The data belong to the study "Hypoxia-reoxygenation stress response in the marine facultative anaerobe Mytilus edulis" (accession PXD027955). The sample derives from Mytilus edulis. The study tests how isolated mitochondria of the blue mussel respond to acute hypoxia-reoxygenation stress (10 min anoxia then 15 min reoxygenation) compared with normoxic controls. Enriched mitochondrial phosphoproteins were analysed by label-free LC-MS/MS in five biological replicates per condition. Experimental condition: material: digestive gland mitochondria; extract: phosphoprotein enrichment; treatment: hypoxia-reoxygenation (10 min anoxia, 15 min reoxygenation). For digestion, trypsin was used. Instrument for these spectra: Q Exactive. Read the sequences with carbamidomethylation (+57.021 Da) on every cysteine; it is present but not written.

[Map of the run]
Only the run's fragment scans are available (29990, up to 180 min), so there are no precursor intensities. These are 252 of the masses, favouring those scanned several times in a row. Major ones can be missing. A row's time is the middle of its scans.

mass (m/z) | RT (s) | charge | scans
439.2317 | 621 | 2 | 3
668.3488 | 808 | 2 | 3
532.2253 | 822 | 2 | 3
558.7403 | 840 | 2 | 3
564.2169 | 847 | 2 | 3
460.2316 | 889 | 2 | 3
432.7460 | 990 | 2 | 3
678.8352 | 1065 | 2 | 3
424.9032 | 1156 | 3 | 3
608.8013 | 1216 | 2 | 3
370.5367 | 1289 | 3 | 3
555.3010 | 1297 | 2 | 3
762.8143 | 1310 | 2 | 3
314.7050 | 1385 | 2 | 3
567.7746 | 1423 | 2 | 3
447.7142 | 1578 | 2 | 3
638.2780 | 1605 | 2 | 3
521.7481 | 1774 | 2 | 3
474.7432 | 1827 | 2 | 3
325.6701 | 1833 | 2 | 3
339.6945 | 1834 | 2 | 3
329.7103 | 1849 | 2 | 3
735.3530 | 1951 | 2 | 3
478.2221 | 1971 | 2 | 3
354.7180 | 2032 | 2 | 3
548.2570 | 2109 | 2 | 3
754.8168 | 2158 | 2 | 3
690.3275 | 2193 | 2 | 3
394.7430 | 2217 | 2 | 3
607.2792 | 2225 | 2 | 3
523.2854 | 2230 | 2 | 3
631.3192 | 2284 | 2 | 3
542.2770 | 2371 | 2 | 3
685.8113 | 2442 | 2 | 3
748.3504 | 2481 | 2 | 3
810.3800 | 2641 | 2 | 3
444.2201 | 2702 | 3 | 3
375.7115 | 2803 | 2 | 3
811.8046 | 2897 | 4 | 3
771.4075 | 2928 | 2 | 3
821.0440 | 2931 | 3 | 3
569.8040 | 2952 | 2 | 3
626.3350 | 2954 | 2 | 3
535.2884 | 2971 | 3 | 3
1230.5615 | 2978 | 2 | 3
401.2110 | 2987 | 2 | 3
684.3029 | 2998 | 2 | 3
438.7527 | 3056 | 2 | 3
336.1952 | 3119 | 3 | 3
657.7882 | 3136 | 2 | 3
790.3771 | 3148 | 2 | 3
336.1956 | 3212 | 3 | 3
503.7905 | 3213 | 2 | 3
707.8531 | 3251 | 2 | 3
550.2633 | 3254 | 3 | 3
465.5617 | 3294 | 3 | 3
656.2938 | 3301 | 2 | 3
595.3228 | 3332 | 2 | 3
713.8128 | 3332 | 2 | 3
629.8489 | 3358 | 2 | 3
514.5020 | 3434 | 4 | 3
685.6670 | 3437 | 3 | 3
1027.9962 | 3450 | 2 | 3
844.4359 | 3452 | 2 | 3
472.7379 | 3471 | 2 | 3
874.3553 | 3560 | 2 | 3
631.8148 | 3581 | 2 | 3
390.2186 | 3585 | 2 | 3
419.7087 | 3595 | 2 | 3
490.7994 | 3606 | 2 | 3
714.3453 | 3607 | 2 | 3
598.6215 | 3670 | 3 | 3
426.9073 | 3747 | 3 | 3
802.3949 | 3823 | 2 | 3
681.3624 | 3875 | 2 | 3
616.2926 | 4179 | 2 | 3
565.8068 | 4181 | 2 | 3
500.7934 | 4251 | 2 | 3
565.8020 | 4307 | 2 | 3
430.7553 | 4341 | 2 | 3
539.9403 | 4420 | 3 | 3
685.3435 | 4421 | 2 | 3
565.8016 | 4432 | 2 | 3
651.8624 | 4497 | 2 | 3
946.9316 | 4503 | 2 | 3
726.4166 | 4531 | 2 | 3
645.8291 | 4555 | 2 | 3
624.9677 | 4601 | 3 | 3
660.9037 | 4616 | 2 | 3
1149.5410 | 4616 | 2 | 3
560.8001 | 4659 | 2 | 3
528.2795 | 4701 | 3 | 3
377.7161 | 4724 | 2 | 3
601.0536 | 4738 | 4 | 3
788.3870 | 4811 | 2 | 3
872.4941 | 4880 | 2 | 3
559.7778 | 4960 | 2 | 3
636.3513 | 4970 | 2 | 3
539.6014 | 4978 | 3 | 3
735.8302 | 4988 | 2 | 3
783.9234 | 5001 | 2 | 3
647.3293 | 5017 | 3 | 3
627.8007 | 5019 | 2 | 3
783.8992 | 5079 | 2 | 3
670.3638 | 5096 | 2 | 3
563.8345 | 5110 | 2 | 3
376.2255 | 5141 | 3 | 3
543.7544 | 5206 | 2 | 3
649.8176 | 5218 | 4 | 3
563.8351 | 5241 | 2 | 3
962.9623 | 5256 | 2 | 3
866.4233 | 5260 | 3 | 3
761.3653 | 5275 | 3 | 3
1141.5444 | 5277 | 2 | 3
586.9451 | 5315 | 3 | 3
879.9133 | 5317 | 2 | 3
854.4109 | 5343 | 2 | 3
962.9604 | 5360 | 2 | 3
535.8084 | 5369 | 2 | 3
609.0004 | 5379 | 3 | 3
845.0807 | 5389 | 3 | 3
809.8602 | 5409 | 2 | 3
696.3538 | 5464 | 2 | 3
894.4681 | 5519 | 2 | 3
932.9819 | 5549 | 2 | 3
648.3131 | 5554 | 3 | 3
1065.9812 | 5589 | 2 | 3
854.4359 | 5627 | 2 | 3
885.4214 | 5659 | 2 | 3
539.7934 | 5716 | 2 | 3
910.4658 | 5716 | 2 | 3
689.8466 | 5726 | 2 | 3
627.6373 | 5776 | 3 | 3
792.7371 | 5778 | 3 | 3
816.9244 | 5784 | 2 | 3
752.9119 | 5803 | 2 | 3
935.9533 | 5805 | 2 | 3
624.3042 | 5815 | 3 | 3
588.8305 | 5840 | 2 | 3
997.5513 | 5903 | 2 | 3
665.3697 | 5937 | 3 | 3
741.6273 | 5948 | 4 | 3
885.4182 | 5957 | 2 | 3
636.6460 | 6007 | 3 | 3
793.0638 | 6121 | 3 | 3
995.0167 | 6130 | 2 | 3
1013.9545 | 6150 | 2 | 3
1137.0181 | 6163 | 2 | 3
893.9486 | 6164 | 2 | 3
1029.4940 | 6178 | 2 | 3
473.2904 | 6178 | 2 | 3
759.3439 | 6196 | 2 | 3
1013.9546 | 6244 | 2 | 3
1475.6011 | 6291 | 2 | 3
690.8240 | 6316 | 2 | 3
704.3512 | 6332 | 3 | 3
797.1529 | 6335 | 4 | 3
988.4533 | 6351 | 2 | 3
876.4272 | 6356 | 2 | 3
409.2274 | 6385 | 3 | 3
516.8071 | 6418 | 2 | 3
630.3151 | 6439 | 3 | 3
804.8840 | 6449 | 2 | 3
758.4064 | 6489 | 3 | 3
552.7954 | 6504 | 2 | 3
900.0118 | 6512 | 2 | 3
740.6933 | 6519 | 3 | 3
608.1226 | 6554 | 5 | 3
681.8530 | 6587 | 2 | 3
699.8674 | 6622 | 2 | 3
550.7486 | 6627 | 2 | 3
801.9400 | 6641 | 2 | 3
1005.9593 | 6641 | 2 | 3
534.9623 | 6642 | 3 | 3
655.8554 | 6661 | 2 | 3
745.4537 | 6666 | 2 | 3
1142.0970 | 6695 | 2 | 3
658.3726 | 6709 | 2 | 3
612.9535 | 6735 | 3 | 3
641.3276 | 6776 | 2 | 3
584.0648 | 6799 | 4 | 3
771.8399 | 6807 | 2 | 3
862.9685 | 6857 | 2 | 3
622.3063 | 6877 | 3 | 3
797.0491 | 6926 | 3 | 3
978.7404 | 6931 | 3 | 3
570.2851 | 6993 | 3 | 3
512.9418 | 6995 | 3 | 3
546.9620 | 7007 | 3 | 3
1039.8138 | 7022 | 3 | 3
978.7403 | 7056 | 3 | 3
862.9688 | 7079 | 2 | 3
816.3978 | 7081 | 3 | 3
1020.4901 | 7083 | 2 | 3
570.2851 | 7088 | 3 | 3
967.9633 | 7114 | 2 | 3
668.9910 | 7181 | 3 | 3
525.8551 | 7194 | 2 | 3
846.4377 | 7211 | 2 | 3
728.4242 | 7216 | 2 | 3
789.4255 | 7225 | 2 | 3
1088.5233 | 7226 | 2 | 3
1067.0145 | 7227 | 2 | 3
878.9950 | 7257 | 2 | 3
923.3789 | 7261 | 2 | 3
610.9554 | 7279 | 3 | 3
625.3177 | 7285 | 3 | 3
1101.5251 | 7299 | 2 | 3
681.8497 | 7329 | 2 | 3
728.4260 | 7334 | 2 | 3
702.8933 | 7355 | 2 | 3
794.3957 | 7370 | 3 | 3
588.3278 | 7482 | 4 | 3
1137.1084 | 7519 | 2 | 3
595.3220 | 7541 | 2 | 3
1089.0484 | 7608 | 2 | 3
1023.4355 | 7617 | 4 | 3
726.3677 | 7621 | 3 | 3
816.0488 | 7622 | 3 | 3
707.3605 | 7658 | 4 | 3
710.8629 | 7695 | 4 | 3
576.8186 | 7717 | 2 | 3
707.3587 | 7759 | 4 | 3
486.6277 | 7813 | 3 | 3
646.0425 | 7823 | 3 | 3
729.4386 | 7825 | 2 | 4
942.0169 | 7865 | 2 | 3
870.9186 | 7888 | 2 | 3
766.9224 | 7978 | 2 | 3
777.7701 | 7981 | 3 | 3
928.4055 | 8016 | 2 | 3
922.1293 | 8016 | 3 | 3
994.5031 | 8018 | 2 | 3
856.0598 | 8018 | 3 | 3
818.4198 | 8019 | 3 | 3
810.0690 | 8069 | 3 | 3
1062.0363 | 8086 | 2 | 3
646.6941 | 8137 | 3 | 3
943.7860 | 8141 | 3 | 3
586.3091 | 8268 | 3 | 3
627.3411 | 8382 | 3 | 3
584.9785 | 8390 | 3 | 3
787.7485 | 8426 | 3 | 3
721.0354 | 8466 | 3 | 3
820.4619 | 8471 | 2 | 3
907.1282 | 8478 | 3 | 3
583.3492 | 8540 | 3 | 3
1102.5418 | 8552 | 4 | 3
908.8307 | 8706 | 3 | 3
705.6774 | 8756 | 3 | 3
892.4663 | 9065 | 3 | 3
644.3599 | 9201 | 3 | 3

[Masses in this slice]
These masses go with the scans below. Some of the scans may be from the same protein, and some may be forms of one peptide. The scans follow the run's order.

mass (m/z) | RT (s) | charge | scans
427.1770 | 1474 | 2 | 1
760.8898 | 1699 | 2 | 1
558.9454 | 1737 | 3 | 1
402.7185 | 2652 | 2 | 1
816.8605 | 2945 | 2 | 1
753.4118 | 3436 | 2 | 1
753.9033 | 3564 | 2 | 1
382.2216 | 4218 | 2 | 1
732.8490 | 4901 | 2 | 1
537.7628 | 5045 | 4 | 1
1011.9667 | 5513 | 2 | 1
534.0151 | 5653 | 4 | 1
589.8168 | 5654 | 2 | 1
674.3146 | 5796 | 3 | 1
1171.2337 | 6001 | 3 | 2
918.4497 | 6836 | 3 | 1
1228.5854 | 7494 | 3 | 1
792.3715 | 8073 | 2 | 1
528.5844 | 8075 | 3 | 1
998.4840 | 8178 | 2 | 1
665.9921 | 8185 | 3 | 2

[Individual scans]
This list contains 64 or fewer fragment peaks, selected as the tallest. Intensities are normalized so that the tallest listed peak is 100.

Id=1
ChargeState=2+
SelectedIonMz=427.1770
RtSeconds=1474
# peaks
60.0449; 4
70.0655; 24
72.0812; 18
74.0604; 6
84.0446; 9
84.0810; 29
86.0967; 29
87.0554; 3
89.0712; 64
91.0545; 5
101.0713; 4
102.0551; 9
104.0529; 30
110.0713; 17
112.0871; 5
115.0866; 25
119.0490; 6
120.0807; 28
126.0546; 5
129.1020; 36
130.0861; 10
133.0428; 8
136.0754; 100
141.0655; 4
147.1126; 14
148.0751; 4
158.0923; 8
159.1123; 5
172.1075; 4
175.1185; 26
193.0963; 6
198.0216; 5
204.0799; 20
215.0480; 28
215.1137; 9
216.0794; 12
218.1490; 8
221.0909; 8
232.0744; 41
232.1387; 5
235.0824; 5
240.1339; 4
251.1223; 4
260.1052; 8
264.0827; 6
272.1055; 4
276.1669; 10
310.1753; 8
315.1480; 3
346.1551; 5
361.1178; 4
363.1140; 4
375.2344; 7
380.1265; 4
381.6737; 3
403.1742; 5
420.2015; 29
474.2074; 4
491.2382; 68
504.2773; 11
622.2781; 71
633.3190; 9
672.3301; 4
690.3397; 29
Top hit: ACMAGMGR (confidence 99%)
Labelled peaks:
m/z 622.2781: y6
m/z 491.2382: y5
m/z 232.0744: b2
m/z 104.0529: imm(M)
m/z 420.2015: y4
m/z 175.1185: y1
m/z 204.0799: a2
m/z 215.1137: y2-NH3
m/z 133.0428: imm(C(cam))
m/z 158.0923: y1-NH3
m/z 260.1052: internal MAG
m/z 232.1387: y2
m/z 112.0871: imm(R-NH3)
m/z 403.1742: y4-NH3
m/z 346.1551: y3-NH3
m/z 474.2074: y5-NH3
m/z 363.1140: b3

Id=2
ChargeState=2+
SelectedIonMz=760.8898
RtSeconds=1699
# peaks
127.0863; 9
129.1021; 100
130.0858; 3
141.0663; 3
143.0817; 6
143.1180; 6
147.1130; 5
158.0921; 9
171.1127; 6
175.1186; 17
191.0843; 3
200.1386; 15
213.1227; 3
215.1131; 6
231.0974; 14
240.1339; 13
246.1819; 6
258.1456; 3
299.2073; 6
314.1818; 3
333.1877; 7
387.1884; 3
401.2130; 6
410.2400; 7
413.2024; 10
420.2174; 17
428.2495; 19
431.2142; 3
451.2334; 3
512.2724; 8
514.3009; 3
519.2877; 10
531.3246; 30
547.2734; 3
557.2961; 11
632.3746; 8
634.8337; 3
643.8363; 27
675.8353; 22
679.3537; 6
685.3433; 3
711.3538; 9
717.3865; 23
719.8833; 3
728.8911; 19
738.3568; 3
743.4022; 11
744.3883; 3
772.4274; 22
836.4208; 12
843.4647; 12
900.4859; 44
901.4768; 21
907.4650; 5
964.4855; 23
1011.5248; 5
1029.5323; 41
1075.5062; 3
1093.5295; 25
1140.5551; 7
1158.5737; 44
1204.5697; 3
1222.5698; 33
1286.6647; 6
Top hit: VAKEEGAGM[+15.9949]IVSGTR (confidence 99%)
Labelled peaks:
m/z 900.4859: y10-CH4SO
m/z 1158.5737: y12-CH4SO
m/z 1029.5323: y11-CH4SO
m/z 1222.5698: y12
m/z 643.8363: y13-CH4SO++
m/z 1093.5295: y11
m/z 964.4855: y10
m/z 675.8353: y13++
m/z 772.4274: y8-CH4SO
m/z 428.2495: b4
m/z 728.8911: prec-CH4SO++
m/z 175.1186: y1
m/z 420.2174: y4
m/z 836.4208: y8
m/z 843.4647: y9-CH4SO
m/z 557.2961: b5
m/z 519.2877: y5
m/z 711.3538: y14++
m/z 158.0921: y1-NH3
m/z 632.3746: y6
m/z 333.1877: y3
m/z 410.2400: b4-H2O
m/z 143.1180: a2
m/z 679.3537: y14-CH4SO++
m/z 171.1127: b2
m/z 1286.6647: y13-CH4SO
m/z 299.2073: b3
m/z 907.4650: y9
m/z 1204.5697: y12-H2O
m/z 685.3433: b7
m/z 387.1884: internal KEE
m/z 547.2734: y11++

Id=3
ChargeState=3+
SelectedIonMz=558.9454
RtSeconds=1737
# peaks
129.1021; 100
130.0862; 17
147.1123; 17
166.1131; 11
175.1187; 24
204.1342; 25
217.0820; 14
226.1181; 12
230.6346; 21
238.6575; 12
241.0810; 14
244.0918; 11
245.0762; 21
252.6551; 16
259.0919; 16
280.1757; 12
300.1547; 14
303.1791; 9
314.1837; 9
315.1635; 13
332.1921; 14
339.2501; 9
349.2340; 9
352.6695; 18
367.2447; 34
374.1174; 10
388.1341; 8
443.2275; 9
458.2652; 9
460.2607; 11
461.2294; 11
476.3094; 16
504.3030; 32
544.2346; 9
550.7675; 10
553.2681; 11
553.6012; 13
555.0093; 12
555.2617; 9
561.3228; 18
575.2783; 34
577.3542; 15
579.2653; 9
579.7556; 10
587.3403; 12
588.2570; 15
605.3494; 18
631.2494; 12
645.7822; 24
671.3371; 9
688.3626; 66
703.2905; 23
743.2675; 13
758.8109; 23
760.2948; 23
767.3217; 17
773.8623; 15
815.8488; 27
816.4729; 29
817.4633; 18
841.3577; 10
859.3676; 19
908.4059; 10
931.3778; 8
Top hit: KDEEEEVKLNEQGK (confidence 99%)
Labelled peaks:
m/z 129.1021: y1-H2O
m/z 688.3626: y6
m/z 575.2783: y5
m/z 204.1342: y2
m/z 760.2948: b6
m/z 859.3676: b7
m/z 130.0862: y1-NH3
m/z 147.1123: y1
m/z 773.8623: y13++
m/z 332.1921: y3
m/z 743.2675: b6-NH3
m/z 315.1635: y3-NH3
m/z 553.6012: prec-NH3+++ iso1
m/z 226.1181: b2-H2O
m/z 631.2494: b5
m/z 461.2294: y4
m/z 553.2681: prec-NH3+++
m/z 841.3577: b7-H2O
m/z 550.7675: b9++
m/z 374.1174: internal DEE
m/z 443.2275: y4-H2O
m/z 458.2652: y8++
m/z 671.3371: y6-NH3
m/z 314.1837: y3-H2O
m/z 388.1341: internal EEE
Probable co-eluting peptide: RPIHTPQDDQVEDEDERR/4 at m/z 559.52, with y1 175.1187, b3 367.2447, y3 460.2607, b4 504.3030, b5 605.3494

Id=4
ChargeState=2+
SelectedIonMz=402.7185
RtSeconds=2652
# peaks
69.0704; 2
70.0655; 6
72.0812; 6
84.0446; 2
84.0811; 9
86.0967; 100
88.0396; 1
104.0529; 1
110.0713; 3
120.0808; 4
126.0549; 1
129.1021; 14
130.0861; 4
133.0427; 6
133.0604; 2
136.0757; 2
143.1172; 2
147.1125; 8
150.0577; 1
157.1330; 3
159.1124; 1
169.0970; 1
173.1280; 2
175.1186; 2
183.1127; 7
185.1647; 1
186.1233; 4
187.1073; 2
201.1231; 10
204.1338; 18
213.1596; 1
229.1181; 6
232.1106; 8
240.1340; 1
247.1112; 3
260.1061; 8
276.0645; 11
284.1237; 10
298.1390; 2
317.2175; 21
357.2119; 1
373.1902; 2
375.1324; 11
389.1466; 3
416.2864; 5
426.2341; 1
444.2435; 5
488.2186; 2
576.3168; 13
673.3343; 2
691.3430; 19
Top hit: LDCVLGK (confidence 99%)
Labelled peaks:
m/z 86.0967: imm(L/I)
m/z 317.2175: y3
m/z 691.3430: y6
m/z 204.1338: y2
m/z 129.1021: y1-H2O
m/z 576.3168: y5
m/z 375.1324: internal DCV
m/z 276.0645: internal DC
m/z 201.1231: a2
m/z 84.0811: imm(K-NH3)
m/z 260.1061: internal CV
m/z 232.1106: internal CV-CO
m/z 147.1125: y1
m/z 72.0812: imm(V)
m/z 229.1181: b2
m/z 133.0427: imm(C(cam))
m/z 416.2864: y4
m/z 130.0861: y1-NH3
m/z 186.1233: y2-H2O
m/z 389.1466: b3
m/z 373.1902: internal CVL
m/z 187.1073: y2-NH3
m/z 488.2186: b4
m/z 673.3343: y6-H2O
m/z 88.0396: imm(D)
m/z 185.1647: internal VL-CO
m/z 213.1596: internal VL

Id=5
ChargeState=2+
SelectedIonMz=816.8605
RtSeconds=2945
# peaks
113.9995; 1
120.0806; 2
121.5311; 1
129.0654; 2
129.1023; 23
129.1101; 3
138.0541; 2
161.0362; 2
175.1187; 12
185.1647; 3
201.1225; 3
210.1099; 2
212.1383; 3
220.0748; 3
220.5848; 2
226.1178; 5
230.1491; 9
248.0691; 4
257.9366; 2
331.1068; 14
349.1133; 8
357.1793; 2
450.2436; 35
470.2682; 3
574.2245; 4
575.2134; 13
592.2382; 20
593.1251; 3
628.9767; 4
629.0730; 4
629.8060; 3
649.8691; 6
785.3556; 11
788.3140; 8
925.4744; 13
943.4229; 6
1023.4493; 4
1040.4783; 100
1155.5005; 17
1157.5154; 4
Top hit: CSTKDPSAGYDGAFR selected as M+1 (confidence 99%)
Labelled peaks:
m/z 1040.4783: y10
m/z 450.2436: y4
m/z 592.2382: b5
m/z 1155.5005: y11
m/z 331.1068: b3-H2O
m/z 575.2134: b5-NH3
m/z 175.1187: y1
m/z 785.3556: y7
m/z 230.1491: internal TK
m/z 349.1133: b3
m/z 943.4229: y9
m/z 248.0691: b2
m/z 574.2245: b5-H2O
m/z 1023.4493: y10-NH3
m/z 220.0748: a2
m/z 212.1383: internal TK-H2O
m/z 120.0806: imm(F)
m/z 129.0654: internal AG

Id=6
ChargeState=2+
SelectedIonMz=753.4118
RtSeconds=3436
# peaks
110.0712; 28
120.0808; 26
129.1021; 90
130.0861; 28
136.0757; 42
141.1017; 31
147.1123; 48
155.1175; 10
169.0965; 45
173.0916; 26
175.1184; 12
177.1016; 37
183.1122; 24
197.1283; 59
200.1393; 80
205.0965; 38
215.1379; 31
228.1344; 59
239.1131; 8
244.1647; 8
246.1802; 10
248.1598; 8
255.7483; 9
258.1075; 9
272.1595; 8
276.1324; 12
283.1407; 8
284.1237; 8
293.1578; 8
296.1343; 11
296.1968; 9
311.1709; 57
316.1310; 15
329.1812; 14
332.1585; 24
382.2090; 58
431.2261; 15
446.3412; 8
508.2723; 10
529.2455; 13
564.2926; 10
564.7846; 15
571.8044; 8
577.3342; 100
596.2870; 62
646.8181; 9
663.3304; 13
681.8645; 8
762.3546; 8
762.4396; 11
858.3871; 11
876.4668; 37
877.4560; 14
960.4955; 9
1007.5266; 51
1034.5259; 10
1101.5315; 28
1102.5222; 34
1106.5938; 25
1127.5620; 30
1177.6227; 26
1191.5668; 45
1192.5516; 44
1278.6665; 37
Top hit: NLTAVMNGKPAYVK (confidence 99%)
Labelled peaks:
m/z 577.3342: y5
m/z 129.1021: y1-H2O
m/z 200.1393: a2
m/z 228.1344: b2
m/z 382.2090: b4-H2O
m/z 311.1709: b3-H2O
m/z 1007.5266: y9
m/z 147.1123: y1
m/z 136.0757: imm(Y)
m/z 1278.6665: y12
m/z 130.0861: y1-NH3
m/z 1177.6227: y11
m/z 1106.5938: y10
m/z 332.1585: internal PAY
m/z 431.2261: internal PAYV
m/z 329.1812: b3
m/z 762.4396: y7
m/z 246.1802: y2
m/z 272.1595: internal TAV

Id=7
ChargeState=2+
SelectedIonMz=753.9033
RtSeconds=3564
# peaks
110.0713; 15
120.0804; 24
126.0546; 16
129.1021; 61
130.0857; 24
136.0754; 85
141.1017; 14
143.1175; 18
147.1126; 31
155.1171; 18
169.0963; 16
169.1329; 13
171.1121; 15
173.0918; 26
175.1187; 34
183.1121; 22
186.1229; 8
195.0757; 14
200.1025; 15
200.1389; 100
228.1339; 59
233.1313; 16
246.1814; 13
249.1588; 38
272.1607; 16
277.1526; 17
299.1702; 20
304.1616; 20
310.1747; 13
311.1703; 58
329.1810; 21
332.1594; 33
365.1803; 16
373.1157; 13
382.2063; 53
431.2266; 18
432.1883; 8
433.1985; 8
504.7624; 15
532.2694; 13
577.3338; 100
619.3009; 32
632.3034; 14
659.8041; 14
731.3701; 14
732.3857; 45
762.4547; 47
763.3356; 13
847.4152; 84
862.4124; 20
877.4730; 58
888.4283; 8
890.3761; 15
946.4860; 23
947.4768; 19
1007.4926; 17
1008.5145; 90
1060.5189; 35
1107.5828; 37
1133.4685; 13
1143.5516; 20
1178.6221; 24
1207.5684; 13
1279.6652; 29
Relative to scan 6, this peptide measures about 0.98 Da heavier. Recurring here: that scan's b2, b3, y1, y2, y5 and y7. Shifted by that mass: that scan's y9 to 1008.5145, y10 to 1107.5828, y11 to 1178.6221, y12 to 1279.6652.
Top hit: NLTAVMN[+0.9840]GKPAYVK (confidence 99%)
Labelled peaks:
m/z 577.3338: y5
m/z 200.1389: a2
m/z 1008.5145: y9
m/z 136.0754: imm(Y)
m/z 129.1021: y1-H2O
m/z 228.1339: b2
m/z 311.1703: b3-H2O
m/z 877.4730: y8
m/z 382.2063: b4-H2O
m/z 762.4547: y7
m/z 1107.5828: y10
m/z 332.1594: internal PAY
m/z 147.1126: y1
m/z 1279.6652: y12
m/z 173.0918: internal TA
m/z 130.0857: y1-NH3
m/z 1178.6221: y11
m/z 329.1810: b3
m/z 431.2266: internal PAYV
m/z 143.1175: internal AV-CO
m/z 272.1607: internal TAV
m/z 169.0963: internal PA
m/z 504.7624: y9++
m/z 171.1121: internal AV
m/z 141.1017: internal PA-CO
m/z 246.1814: y2
m/z 432.1883: internal MN[+0.9840]GK
m/z 186.1229: internal GK

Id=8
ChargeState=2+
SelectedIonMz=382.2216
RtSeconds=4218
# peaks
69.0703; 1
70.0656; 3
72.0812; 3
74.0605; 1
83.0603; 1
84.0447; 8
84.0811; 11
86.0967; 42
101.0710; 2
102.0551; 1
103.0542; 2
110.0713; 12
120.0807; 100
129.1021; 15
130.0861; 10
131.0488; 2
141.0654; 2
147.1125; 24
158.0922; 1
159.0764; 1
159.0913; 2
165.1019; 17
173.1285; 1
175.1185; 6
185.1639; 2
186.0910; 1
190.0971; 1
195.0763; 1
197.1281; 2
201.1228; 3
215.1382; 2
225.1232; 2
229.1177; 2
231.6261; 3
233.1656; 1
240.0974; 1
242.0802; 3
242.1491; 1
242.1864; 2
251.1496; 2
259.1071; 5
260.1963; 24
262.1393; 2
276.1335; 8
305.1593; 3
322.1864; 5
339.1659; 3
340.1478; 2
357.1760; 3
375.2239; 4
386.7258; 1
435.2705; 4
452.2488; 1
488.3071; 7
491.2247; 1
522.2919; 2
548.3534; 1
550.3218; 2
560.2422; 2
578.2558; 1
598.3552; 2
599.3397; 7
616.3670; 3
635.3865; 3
Top hit: AGFDILK (confidence 85%)
Labelled peaks:
m/z 120.0807: imm(F)
m/z 86.0967: imm(L/I)
m/z 147.1125: y1
m/z 260.1963: y2
m/z 129.1021: y1-H2O
m/z 84.0811: imm(K-NH3)
m/z 130.0861: y1-NH3
m/z 276.1335: b3
m/z 488.3071: y4
m/z 201.1228: internal DI-CO
m/z 242.1864: y2-H2O
m/z 229.1177: internal DI
m/z 101.0710: a2

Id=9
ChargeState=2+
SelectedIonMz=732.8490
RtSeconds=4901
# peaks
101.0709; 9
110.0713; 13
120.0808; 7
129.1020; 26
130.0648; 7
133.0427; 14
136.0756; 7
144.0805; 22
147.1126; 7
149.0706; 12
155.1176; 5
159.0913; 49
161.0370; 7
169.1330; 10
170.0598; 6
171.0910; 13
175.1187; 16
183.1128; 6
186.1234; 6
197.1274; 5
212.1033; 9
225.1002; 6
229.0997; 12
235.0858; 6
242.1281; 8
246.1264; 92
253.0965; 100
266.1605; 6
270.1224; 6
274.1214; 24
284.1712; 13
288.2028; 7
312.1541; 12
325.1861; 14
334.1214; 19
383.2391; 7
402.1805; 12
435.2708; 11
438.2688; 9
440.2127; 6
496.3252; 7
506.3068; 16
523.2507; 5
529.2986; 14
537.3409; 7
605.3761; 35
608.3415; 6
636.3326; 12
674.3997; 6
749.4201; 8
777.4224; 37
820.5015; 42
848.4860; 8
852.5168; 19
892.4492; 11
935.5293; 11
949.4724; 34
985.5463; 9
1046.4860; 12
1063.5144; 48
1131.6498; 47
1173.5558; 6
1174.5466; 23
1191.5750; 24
Top hit: CLQNGDGDVAFLR (confidence 99%)
Labelled peaks:
m/z 246.1264: a2
m/z 1063.5144: y10
m/z 777.4224: y7
m/z 605.3761: y5
m/z 949.4724: y9
m/z 1191.5750: y11
m/z 274.1214: b2
m/z 1174.5466: y11-NH3
m/z 506.3068: y4
m/z 175.1187: y1
m/z 133.0427: a1
m/z 1046.4860: y10-NH3
m/z 402.1805: b3
m/z 435.2708: y3
m/z 892.4492: y8
m/z 101.0709: imm(Q)
m/z 288.2028: y2
m/z 120.0808: imm(F)
m/z 1173.5558: y11-H2O
m/z 523.2507: y10-H2O++

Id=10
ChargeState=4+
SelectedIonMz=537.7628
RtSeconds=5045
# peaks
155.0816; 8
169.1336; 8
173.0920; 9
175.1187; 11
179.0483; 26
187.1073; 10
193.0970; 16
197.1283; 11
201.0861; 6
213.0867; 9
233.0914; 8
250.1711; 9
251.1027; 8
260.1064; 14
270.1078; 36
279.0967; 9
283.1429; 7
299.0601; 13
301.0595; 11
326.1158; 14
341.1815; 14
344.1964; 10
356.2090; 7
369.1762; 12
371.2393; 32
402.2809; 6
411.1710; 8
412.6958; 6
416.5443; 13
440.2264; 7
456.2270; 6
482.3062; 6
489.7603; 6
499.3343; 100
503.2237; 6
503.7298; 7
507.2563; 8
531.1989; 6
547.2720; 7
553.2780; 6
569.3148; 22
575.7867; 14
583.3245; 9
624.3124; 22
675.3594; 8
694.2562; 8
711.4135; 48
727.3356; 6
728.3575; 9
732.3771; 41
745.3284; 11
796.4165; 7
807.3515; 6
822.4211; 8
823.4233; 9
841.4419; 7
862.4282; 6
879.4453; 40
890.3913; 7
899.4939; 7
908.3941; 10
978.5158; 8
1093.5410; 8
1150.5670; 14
Top hit: YDFMHITPPM[+15.9949]STPDPVRK (confidence 99%)
Labelled peaks:
m/z 499.3343: y4
m/z 711.4135: y6
m/z 908.3941: b7
m/z 250.1711: y4++
m/z 279.0967: b2
m/z 251.1027: a2
m/z 694.2562: b5
m/z 356.2090: y6++
m/z 899.4939: y8
m/z 503.7298: b8++ iso1
m/z 890.3913: b7-H2O
m/z 796.4165: y14++
m/z 807.3515: b6
m/z 503.2237: b8++
m/z 482.3062: y4-NH3
m/z 402.2809: y3
m/z 531.1989: internal DFMH

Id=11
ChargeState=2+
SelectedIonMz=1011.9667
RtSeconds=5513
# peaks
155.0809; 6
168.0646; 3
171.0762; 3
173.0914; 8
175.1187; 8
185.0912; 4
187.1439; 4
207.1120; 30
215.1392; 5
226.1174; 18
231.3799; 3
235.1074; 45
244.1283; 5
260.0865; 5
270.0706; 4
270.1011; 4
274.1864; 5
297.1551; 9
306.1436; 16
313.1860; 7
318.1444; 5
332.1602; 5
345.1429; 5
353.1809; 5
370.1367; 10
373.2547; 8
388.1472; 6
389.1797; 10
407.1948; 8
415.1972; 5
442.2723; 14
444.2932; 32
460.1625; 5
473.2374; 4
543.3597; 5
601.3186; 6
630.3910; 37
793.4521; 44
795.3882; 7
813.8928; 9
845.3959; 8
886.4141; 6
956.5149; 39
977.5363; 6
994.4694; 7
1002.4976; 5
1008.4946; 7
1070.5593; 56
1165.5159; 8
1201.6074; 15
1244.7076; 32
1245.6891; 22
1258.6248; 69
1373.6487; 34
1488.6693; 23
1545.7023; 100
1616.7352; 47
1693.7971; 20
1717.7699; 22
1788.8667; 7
Top hit: YAATAGDDGMNYYSVAVVR (confidence 99%)
Labelled peaks:
m/z 1545.7023: y14
m/z 1258.6248: y11
m/z 1070.5593: y9
m/z 1616.7352: y15
m/z 235.1074: b2
m/z 793.4521: y7
m/z 956.5149: y8
m/z 630.3910: y6
m/z 1373.6487: y12
m/z 444.2932: y4
m/z 207.1120: a2
m/z 1488.6693: y13
m/z 1717.7699: y16
m/z 226.1174: internal AAT-H2O
m/z 306.1436: b3
m/z 1201.6074: y10
m/z 389.1797: b4-H2O
m/z 407.1948: b4
m/z 175.1187: y1
m/z 373.2547: y3
m/z 173.0914: internal AT
m/z 155.0809: internal AT-H2O
m/z 543.3597: y5
m/z 244.1283: internal AAT
m/z 274.1864: y2

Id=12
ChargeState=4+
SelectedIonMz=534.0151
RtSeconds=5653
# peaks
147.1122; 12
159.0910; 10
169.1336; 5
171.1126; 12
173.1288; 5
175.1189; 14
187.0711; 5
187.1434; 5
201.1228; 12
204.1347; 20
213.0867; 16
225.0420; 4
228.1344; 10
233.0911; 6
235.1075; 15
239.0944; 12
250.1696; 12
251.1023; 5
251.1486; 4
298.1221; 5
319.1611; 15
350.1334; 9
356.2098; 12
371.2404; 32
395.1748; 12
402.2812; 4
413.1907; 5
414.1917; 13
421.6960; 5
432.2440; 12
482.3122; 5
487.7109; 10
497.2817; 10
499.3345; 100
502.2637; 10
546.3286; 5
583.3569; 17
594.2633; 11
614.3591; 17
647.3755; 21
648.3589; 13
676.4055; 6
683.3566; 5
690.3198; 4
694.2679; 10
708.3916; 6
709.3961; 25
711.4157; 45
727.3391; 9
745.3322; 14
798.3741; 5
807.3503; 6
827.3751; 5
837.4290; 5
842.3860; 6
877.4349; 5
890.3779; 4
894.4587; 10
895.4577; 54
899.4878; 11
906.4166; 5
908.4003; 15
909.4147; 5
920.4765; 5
Top hit: YDFMHITPPMSTPDPVRK selected as M+1 (confidence 99%)
Labelled peaks:
m/z 499.3345: y4
m/z 711.4157: y6
m/z 614.3591: y5
m/z 908.4003: b7
m/z 250.1696: y4++
m/z 356.2098: y6++
m/z 395.1748: b6-H2O++
m/z 147.1122: y1
m/z 899.4878: y8
m/z 694.2679: b5
m/z 807.3503: b6
m/z 251.1023: a2
m/z 482.3122: y4-NH3
m/z 906.4166: b16-H2O++
m/z 402.2812: y3
m/z 890.3779: b7-H2O

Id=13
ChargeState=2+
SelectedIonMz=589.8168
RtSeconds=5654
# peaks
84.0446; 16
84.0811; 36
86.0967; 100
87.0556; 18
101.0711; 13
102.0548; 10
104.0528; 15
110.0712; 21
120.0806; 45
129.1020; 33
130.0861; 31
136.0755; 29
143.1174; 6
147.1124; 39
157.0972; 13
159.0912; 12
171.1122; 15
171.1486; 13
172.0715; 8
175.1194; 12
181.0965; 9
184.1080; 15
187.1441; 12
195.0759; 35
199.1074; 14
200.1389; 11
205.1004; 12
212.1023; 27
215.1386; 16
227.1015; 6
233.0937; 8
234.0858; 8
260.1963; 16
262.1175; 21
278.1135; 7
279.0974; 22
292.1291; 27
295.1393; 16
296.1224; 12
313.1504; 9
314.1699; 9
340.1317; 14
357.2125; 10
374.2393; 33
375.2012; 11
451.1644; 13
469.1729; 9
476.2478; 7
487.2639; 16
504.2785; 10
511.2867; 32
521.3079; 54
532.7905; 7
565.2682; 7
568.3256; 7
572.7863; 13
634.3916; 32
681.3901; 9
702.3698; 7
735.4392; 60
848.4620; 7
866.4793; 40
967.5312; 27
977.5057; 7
Top hit: NPTMTLFNLK (confidence 99%)
Labelled peaks:
m/z 86.0967: imm(L/I)
m/z 735.4392: y6
m/z 521.3079: y4
m/z 120.0806: imm(F)
m/z 866.4793: y7
m/z 147.1124: y1
m/z 84.0811: imm(K-NH3)
m/z 195.0759: b2-NH3
m/z 374.2393: y3
m/z 129.1020: y1-H2O
m/z 634.3916: y5
m/z 130.0861: y1-NH3
m/z 212.1023: b2
m/z 967.5312: y8
m/z 262.1175: internal FN
m/z 87.0556: a1
m/z 295.1393: b3-H2O
m/z 260.1963: y2
m/z 215.1386: internal TL
m/z 184.1080: a2
m/z 171.1122: internal PT-CO
m/z 104.0528: imm(M)
m/z 199.1074: internal PT
m/z 296.1224: b3-NH3
m/z 187.1441: internal TL-CO
m/z 205.1004: internal TM-CO
m/z 375.2012: internal LFN
m/z 357.2125: y3-NH3
m/z 504.2785: y4-NH3
m/z 313.1504: b3
m/z 181.0965: internal PT-H2O
m/z 233.0937: internal TM
m/z 848.4620: y7-H2O
m/z 532.7905: y9++
m/z 476.2478: internal TLFN

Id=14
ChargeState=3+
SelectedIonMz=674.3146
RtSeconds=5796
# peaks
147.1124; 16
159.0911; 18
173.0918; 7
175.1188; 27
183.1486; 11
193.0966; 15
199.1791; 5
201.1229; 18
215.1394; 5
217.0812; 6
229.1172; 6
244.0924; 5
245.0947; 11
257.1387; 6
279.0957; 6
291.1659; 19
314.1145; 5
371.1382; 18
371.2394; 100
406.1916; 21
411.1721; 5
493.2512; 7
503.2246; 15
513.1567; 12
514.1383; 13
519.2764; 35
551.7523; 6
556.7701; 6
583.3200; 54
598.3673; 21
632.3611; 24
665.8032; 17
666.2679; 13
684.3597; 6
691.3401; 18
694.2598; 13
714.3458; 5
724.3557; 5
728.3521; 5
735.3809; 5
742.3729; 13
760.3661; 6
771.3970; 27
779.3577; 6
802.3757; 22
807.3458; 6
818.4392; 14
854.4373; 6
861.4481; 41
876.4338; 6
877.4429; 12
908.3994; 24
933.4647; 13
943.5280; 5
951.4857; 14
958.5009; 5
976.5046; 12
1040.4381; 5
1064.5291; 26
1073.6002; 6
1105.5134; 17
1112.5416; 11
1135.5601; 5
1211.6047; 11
Top hit: YDFMHITPPM[+15.9949]STPDPVR selected as M+1 (confidence 99%)
Labelled peaks:
m/z 371.2394: y3
m/z 583.3200: y5
m/z 175.1188: y1
m/z 771.3970: y7
m/z 908.3994: b7
m/z 503.2246: b8++
m/z 951.4857: y9-CH4SO
m/z 694.2598: b5
m/z 666.2679: a5
m/z 1112.5416: y10
m/z 684.3597: y6
m/z 556.7701: y10++
m/z 807.3458: b6
m/z 279.0957: b2
m/z 854.4373: y8-CH4SO
m/z 551.7523: b9++

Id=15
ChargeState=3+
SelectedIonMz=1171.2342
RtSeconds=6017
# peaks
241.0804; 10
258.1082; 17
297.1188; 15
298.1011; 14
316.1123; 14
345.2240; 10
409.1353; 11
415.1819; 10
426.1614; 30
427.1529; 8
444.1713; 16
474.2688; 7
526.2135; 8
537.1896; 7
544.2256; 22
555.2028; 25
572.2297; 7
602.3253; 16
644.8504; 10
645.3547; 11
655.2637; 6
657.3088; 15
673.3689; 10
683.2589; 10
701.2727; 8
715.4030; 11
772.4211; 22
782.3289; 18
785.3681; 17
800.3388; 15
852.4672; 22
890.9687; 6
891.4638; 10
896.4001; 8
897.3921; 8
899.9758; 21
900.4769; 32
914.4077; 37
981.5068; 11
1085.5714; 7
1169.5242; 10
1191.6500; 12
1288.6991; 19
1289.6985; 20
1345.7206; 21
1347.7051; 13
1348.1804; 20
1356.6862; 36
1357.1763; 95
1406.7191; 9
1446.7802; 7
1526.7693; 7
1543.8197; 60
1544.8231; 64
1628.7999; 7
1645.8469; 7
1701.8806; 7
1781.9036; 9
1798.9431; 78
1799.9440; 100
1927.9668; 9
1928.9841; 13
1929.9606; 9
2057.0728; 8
Top hit: EQGEEQVPSTEELQEPGTPTGPPLEHIQEIGR (confidence 99%)
Labelled peaks:
m/z 1799.9440: y17 iso1
m/z 1357.1763: y25++ iso1
m/z 1798.9431: y17
m/z 1544.8231: y14 iso1
m/z 1543.8197: y14
m/z 1356.6862: y25++
m/z 900.4769: y17++ iso1
m/z 426.1614: b4-H2O
m/z 555.2028: b5-H2O
m/z 852.4672: y7
m/z 544.2256: internal PSTEE
m/z 772.4211: y14++
m/z 899.9758: y17++
m/z 1345.7206: y12
m/z 1289.6985: y11 iso1
m/z 1348.1804: y25-NH3++
m/z 1288.6991: y11
m/z 782.3289: b7-H2O
m/z 258.1082: b2
m/z 602.3253: y5
m/z 444.1713: b4
m/z 657.3088: internal PSTEEL
m/z 297.1188: b3-H2O
m/z 800.3388: b7
m/z 316.1123: internal GEE
m/z 298.1011: b3-NH3
m/z 1928.9841: y18 iso1
m/z 1191.6500: y10
m/z 645.3547: y11++ iso1
m/z 981.5068: y8
m/z 715.4030: y6
m/z 345.2240: y3
m/z 644.8504: y11++
m/z 415.1819: internal PSTE
m/z 241.0804: b2-NH3
m/z 673.3689: y12++
m/z 683.2589: b6-H2O
m/z 891.4638: y17-NH3++
m/z 1927.9668: y18
m/z 1781.9036: y17-NH3
m/z 897.3921: b8
m/z 701.2727: b6
m/z 474.2688: y4
m/z 1701.8806: y16
m/z 1446.7802: y13
m/z 890.9687: y17-H2O++

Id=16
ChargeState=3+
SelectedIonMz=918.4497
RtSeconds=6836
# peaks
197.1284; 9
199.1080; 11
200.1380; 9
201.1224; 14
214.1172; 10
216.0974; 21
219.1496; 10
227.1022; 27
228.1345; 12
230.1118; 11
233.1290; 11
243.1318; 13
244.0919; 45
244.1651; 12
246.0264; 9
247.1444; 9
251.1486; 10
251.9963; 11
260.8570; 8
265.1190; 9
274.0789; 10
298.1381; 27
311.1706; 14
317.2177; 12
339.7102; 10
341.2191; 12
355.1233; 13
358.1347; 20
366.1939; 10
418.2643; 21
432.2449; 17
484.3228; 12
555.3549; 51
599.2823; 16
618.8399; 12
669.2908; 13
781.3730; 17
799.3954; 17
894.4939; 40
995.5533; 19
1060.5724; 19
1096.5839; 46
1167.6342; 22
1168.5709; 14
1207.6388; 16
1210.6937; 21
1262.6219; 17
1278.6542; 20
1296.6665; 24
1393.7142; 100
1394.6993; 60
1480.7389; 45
Top hit: NENIQSLCSQVSPEATTDTFLTVAK (confidence 99%)
Labelled peaks:
m/z 1393.7142: y13
m/z 1096.5839: y10
m/z 244.0919: b2
m/z 1480.7389: y14
m/z 894.4939: y8
m/z 298.1381: internal PEA
m/z 227.1022: internal PE
m/z 1296.6665: y12
m/z 1167.6342: y11
m/z 418.2643: y4
m/z 216.0974: a2
m/z 358.1347: b3
m/z 1278.6542: y12-H2O
m/z 995.5533: y9
m/z 781.3730: b7-H2O
m/z 799.3954: b7
m/z 599.2823: b5
m/z 201.1224: y2-NH3
m/z 669.2908: b6-NH3
m/z 317.2177: y3
m/z 228.1345: internal NI
m/z 199.1080: internal PE-CO
m/z 339.7102: y6++
m/z 200.1380: y2-H2O

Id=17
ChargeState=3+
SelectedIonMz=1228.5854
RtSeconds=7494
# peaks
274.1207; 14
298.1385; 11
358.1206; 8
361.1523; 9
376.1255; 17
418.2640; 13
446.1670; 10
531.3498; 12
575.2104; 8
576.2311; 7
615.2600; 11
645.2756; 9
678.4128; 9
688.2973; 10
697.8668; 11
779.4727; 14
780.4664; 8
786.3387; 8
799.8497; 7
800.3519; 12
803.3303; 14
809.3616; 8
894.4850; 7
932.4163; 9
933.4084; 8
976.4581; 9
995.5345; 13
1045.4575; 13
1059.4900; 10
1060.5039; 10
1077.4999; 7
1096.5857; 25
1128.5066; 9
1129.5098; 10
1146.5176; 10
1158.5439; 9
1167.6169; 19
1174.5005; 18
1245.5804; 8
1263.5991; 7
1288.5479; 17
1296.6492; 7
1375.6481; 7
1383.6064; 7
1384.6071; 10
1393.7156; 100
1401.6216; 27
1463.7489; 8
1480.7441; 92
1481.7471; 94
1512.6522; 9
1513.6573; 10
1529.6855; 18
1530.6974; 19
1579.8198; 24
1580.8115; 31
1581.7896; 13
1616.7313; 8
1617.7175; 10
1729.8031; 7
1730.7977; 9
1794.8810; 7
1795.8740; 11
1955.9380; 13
Against scan 16, this peptide measures about 930.41 Da heavier. Recurring here: scan 16's y4, y8, y9, y10, y11, y12, y13 and y14. Shifted by that mass: that scan's b2 to 1174.5005 (b10 here), b3 to 1288.5479 (b11 here), b5 to 1529.6855 (b13 here), b7 to 1729.8031 (b15 here).
Top hit: CIGDELDKNENIQSLCSQVSPEATTDTFLTVAK (confidence 99%)
Labelled peaks:
m/z 1393.7156: y13
m/z 1481.7471: y14 iso1
m/z 1480.7441: y14
m/z 1580.8115: y15 iso1
m/z 1401.6216: b12
m/z 1096.5857: y10
m/z 1579.8198: y15
m/z 1167.6169: y11
m/z 1530.6974: b13 iso1
m/z 1174.5005: b10
m/z 1529.6855: b13
m/z 376.1255: internal CSQ
m/z 1288.5479: b11
m/z 803.3303: b7
m/z 274.1207: b2
m/z 779.4727: y7
m/z 418.2640: y4
m/z 995.5345: y9
m/z 1045.4575: b9
m/z 800.3519: b14-NH3++
m/z 531.3498: y5
m/z 1795.8740: y17 iso1
m/z 615.2600: internal PEATTD
m/z 298.1385: internal PEA
m/z 446.1670: b4
m/z 1384.6071: b12-NH3
m/z 1513.6573: b13-NH3 iso1
m/z 688.2973: b6
m/z 361.1523: internal SLC
m/z 1730.7977: b15 iso1
m/z 678.4128: y6
m/z 1512.6522: b13-NH3
m/z 1616.7313: b14
m/z 575.2104: b5
m/z 1463.7489: y14-NH3
m/z 1794.8810: y17
m/z 1296.6492: y12
m/z 894.4850: y8
m/z 1729.8031: b15
m/z 1383.6064: b12-H2O
m/z 799.8497: b14-H2O++

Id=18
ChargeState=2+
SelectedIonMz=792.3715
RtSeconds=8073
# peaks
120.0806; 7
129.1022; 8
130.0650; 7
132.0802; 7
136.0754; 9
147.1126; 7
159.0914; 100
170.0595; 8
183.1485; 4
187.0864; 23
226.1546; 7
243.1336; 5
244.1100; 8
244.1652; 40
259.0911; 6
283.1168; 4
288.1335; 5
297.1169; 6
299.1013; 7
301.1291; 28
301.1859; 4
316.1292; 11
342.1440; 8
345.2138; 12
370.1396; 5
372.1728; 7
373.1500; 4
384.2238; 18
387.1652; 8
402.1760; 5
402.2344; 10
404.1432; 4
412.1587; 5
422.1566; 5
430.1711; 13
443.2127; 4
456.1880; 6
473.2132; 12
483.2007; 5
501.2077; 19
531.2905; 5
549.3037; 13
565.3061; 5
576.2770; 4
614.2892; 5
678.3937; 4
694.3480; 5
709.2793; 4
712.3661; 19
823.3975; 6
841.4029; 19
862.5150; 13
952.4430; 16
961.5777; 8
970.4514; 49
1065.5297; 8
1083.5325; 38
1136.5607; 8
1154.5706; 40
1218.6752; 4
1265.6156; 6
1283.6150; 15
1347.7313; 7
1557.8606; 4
Top hit: GGWEAIEEYFGTPK (confidence 99%)
Labelled peaks:
m/z 159.0914: imm(W)
m/z 970.4514: y8
m/z 244.1652: y2
m/z 1154.5706: y10
m/z 1083.5325: y9
m/z 301.1291: b3
m/z 712.3661: y6
m/z 501.2077: b5
m/z 841.4029: y7
m/z 384.2238: y4-H2O
m/z 952.4430: y8-H2O
m/z 1283.6150: y11
m/z 549.3037: y5
m/z 430.1711: b4
m/z 345.2138: y3
m/z 473.2132: a5
m/z 316.1292: internal WE
m/z 402.2344: y4
m/z 136.0754: imm(Y)
m/z 1065.5297: y9-H2O
m/z 129.1022: y1-H2O
m/z 387.1652: internal WEA
m/z 1136.5607: y10-H2O
m/z 244.1100: internal GW
m/z 226.1546: y2-H2O
m/z 120.0806: imm(F)
m/z 147.1126: y1
m/z 372.1728: internal IEE
m/z 259.0911: internal EE
m/z 823.3975: y7-H2O
m/z 422.1566: internal EEY
m/z 483.2007: b5-H2O
m/z 243.1336: internal IE
m/z 694.3480: y6-H2O
m/z 402.1760: a4
m/z 531.2905: y5-H2O
m/z 288.1335: internal WE-CO
m/z 614.2892: b6
m/z 412.1587: b4-H2O
m/z 443.2127: internal EAIE
m/z 404.1432: internal EEY-H2O
m/z 373.1500: internal GWE
m/z 283.1168: b3-H2O
Probable co-eluting peptide: QGQYVPM[+15.9949]PIEEQVAIIYAGVR/3 at m/z 793.08, with y5 565.3061, b5 576.2770, y6 678.3937, y8 862.5150, y9 961.5777, y11 1218.6752, y12 1347.7313, y14 1557.8606

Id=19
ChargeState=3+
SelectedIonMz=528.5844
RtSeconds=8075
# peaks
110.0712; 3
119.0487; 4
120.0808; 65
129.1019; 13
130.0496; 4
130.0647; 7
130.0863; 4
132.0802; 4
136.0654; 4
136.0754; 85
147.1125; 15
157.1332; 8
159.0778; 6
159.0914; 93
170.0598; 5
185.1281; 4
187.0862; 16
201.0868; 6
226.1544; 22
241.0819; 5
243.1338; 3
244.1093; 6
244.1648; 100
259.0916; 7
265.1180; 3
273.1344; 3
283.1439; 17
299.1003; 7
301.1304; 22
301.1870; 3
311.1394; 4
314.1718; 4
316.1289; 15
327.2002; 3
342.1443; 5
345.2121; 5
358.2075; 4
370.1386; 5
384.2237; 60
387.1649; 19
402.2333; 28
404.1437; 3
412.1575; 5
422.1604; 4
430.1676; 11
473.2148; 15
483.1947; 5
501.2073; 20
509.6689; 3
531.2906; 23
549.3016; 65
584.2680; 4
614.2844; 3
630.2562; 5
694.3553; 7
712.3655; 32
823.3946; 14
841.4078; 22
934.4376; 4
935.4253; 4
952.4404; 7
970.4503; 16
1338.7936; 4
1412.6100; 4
The same neutral mass as scan 18, at another charge and at about the same time. Shared peaks include that scan's y1, y2, y3, y4, y5, y6, y7 and y8.
Top hit: GGWEAIEEYFGTPK (confidence 99%)
Labelled peaks:
m/z 244.1648: y2
m/z 159.0914: imm(W)
m/z 136.0754: imm(Y)
m/z 120.0808: imm(F)
m/z 549.3016: y5
m/z 384.2237: y4-H2O
m/z 712.3655: y6
m/z 402.2333: y4
m/z 531.2906: y5-H2O
m/z 226.1544: y2-H2O
m/z 301.1304: b3
m/z 841.4078: y7
m/z 501.2073: b5
m/z 387.1649: internal WEA
m/z 283.1439: internal YF-CO
m/z 970.4503: y8
m/z 316.1289: internal WE
m/z 147.1125: y1
m/z 473.2148: a5
m/z 823.3946: y7-H2O
m/z 129.1019: y1-H2O
m/z 430.1676: b4
m/z 157.1332: internal AI-CO
m/z 952.4404: y8-H2O
m/z 259.0916: internal EE
m/z 694.3553: y6-H2O
m/z 201.0868: internal EA
m/z 159.0778: internal GT
m/z 244.1093: internal GW
m/z 345.2121: y3
m/z 241.0819: internal EE-H2O
m/z 412.1575: b4-H2O
m/z 483.1947: b5-H2O
m/z 185.1281: internal AI
m/z 311.1394: internal YF
m/z 314.1718: internal EAI
m/z 130.0863: y1-NH3
m/z 243.1338: internal IE
m/z 327.2002: y3-H2O
m/z 273.1344: a3

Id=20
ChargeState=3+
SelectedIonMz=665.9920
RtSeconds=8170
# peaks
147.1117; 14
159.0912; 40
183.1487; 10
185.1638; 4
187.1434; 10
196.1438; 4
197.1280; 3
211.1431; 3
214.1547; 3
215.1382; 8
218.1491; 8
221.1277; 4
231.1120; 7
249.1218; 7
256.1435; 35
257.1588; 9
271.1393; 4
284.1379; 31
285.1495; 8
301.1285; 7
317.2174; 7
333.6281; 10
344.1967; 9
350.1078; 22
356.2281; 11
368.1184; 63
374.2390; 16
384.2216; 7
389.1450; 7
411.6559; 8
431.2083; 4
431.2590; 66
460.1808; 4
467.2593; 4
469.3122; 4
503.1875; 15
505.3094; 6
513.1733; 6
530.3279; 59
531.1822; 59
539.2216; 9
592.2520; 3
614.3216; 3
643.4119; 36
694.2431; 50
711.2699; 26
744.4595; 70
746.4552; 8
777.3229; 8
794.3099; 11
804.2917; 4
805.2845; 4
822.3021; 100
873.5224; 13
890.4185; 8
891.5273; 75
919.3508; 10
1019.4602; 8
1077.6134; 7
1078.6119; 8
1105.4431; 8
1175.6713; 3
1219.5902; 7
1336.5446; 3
Top hit: DDHYYQPWFTLVGGGIK (confidence 99%)
Labelled peaks:
m/z 822.3021: b6
m/z 891.5273: y9
m/z 744.4595: y8
m/z 431.2590: y5
m/z 368.1184: b3
m/z 530.3279: y6
m/z 531.1822: b4
m/z 694.2431: b5
m/z 159.0912: imm(W)
m/z 643.4119: y7
m/z 256.1435: internal PW-CO
m/z 284.1379: internal PW
m/z 350.1078: b3-H2O
m/z 374.2390: y4
m/z 503.1875: a4
m/z 147.1117: y1
m/z 873.5224: y9-H2O
m/z 356.2281: y4-H2O
m/z 794.3099: a6
m/z 187.1434: internal TL-CO
m/z 919.3508: b7
m/z 1105.4431: b8
m/z 215.1382: internal TL
m/z 411.6559: b6++
m/z 1078.6119: y10 iso1
m/z 249.1218: internal FT
m/z 301.1285: internal HY
m/z 1077.6134: y10
m/z 317.2174: y3
m/z 231.1120: internal FT-H2O
m/z 513.1733: b4-H2O
m/z 431.2083: internal PWF
m/z 804.2917: b6-H2O
m/z 271.1393: internal VGGG
m/z 460.1808: b7++
m/z 221.1277: internal FT-CO
m/z 197.1280: internal TL-H2O
m/z 592.2520: internal HYYQ

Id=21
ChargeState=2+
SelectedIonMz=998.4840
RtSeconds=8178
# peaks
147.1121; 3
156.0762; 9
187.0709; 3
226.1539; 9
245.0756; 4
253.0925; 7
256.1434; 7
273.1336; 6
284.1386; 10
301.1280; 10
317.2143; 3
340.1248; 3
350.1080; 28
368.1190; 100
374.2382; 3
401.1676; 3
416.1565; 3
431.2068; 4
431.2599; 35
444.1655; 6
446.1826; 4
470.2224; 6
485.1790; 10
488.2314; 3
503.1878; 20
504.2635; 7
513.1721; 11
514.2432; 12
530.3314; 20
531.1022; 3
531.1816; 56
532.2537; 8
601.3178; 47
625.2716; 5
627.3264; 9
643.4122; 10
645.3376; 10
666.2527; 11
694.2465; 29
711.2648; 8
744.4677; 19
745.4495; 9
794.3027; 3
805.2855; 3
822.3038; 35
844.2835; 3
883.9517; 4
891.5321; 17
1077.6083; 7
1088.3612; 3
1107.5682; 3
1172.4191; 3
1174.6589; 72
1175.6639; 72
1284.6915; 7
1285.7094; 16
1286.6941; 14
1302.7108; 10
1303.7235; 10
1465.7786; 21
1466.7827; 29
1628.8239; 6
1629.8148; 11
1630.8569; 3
Same neutral mass as scan 20, at another charge and at about the same time. The peaks in common include scan 20's y3, y4, y5, y6, y7, y8, y9 and y10.
Top hit: DDHYYQPWFTLVGGGIK (confidence 99%)
Labelled peaks:
m/z 368.1190: b3
m/z 1175.6639: y11 iso1
m/z 1174.6589: y11
m/z 531.1816: b4
m/z 431.2599: y5
m/z 822.3038: b6
m/z 1466.7827: y13 iso1
m/z 694.2465: b5
m/z 350.1080: b3-H2O
m/z 1465.7786: y13
m/z 530.3314: y6
m/z 503.1878: a4
m/z 744.4677: y8
m/z 891.5321: y9
m/z 666.2527: a5
m/z 1629.8148: y14 iso1
m/z 513.1721: b4-H2O
m/z 1303.7235: y12 iso1
m/z 1302.7108: y12
m/z 645.3376: internal PWFTL
m/z 284.1386: internal PW
m/z 643.4122: y7
m/z 301.1280: internal HY
m/z 532.2537: internal PWFT
m/z 256.1434: internal PW-CO
m/z 1077.6083: y10
m/z 253.0925: internal DH
m/z 1284.6915: y12-H2O
m/z 1628.8239: y14
m/z 273.1336: internal HY-CO
m/z 431.2068: internal PWF
m/z 147.1121: y1
m/z 340.1248: a3
m/z 805.2855: b6-NH3
m/z 416.1565: internal DHY
m/z 374.2382: y4
m/z 317.2143: y3
m/z 794.3027: a6

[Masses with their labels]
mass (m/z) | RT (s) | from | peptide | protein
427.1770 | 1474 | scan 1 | ACMAGMGR | MFI2 (A0A8S3SAT8)
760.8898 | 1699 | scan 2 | VAKEEGAGM[+15.9949]IVSGTR | UspA domain-containing protein (A0A8S3QIJ9)
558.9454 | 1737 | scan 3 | KDEEEEVKLNEQGK | SLC39A14 (A0A8S3V1V2)
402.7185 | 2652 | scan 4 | LDCVLGK | MFI2 (A0A8S3SAT8)
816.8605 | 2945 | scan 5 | CSTKDPSAGYDGAFR selected as M+1 | MFI2 (A0A8S3SAT8)
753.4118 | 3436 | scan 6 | NLTAVMNGKPAYVK | SQOR (A0A8S3T3V0)
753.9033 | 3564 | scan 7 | NLTAVMN[+0.9840]GKPAYVK | SQOR (A0A8S3T3V0)
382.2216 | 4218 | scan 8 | AGFDILK | SLC39A14 (A0A8S3V1V2)
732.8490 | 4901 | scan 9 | CLQNGDGDVAFLR | MFI2 (A0A8S3SAT8)
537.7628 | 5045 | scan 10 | YDFMHITPPM[+15.9949]STPDPVRK | SQOR (A0A8S3T3V0)
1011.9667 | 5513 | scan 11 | YAATAGDDGMNYYSVAVVR | MFI2 (A0A8S3SAT8)
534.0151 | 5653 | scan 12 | YDFMHITPPMSTPDPVRK selected as M+1 | SQOR (A0A8S3T3V0)
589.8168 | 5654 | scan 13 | NPTMTLFNLK | MFI2 (A0A8S3SAT8)
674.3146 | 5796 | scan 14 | YDFMHITPPM[+15.9949]STPDPVR selected as M+1 | SQOR (A0A8S3T3V0)
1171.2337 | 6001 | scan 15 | EQGEEQVPSTEELQEPGTPTGPPLEHIQEIGR | BAX (A0A8S3Q714)
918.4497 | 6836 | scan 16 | NENIQSLCSQVSPEATTDTFLTVAK | BAX (A0A8S3Q714)
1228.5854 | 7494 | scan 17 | CIGDELDKNENIQSLCSQVSPEATTDTFLTVAK | BAX (A0A8S3Q714)
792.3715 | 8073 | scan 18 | GGWEAIEEYFGTPK | BAX (A0A8S3Q714)
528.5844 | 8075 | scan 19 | GGWEAIEEYFGTPK | BAX (A0A8S3Q714)
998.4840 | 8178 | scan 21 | DDHYYQPWFTLVGGGIK | SQOR (A0A8S3T3V0)
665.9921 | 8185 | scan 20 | DDHYYQPWFTLVGGGIK | SQOR (A0A8S3T3V0)

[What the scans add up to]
- Scans 1, 4, 5, 9, 11 and 13: 6 peptides of MFI2 (MEDL_31881, A0A8S3SAT8). These scans cover residues 9-27, 126-153, 318-324, 382-391 and 395-402 of its 627 residues.
- Scans 3 and 8: 2 peptides of SLC39A14 (MEDL_59489, A0A8S3V1V2). These scans cover residues 272-278 and 547-560 of its 743 residues.
- Scans 6, 7, 10, 12, 14, 20 and 21: 4 peptides of SQOR (MEDL_41489, A0A8S3T3V0). These scans cover residues 64-80, 292-309 and 362-375 of its 435 residues.
- Scans 15, 16, 17, 18 and 19: 4 peptides of BAX (MEDL_7787, A0A8S3Q714). These scans cover residues 48-79, 83-115 and 172-185 of its 209 residues.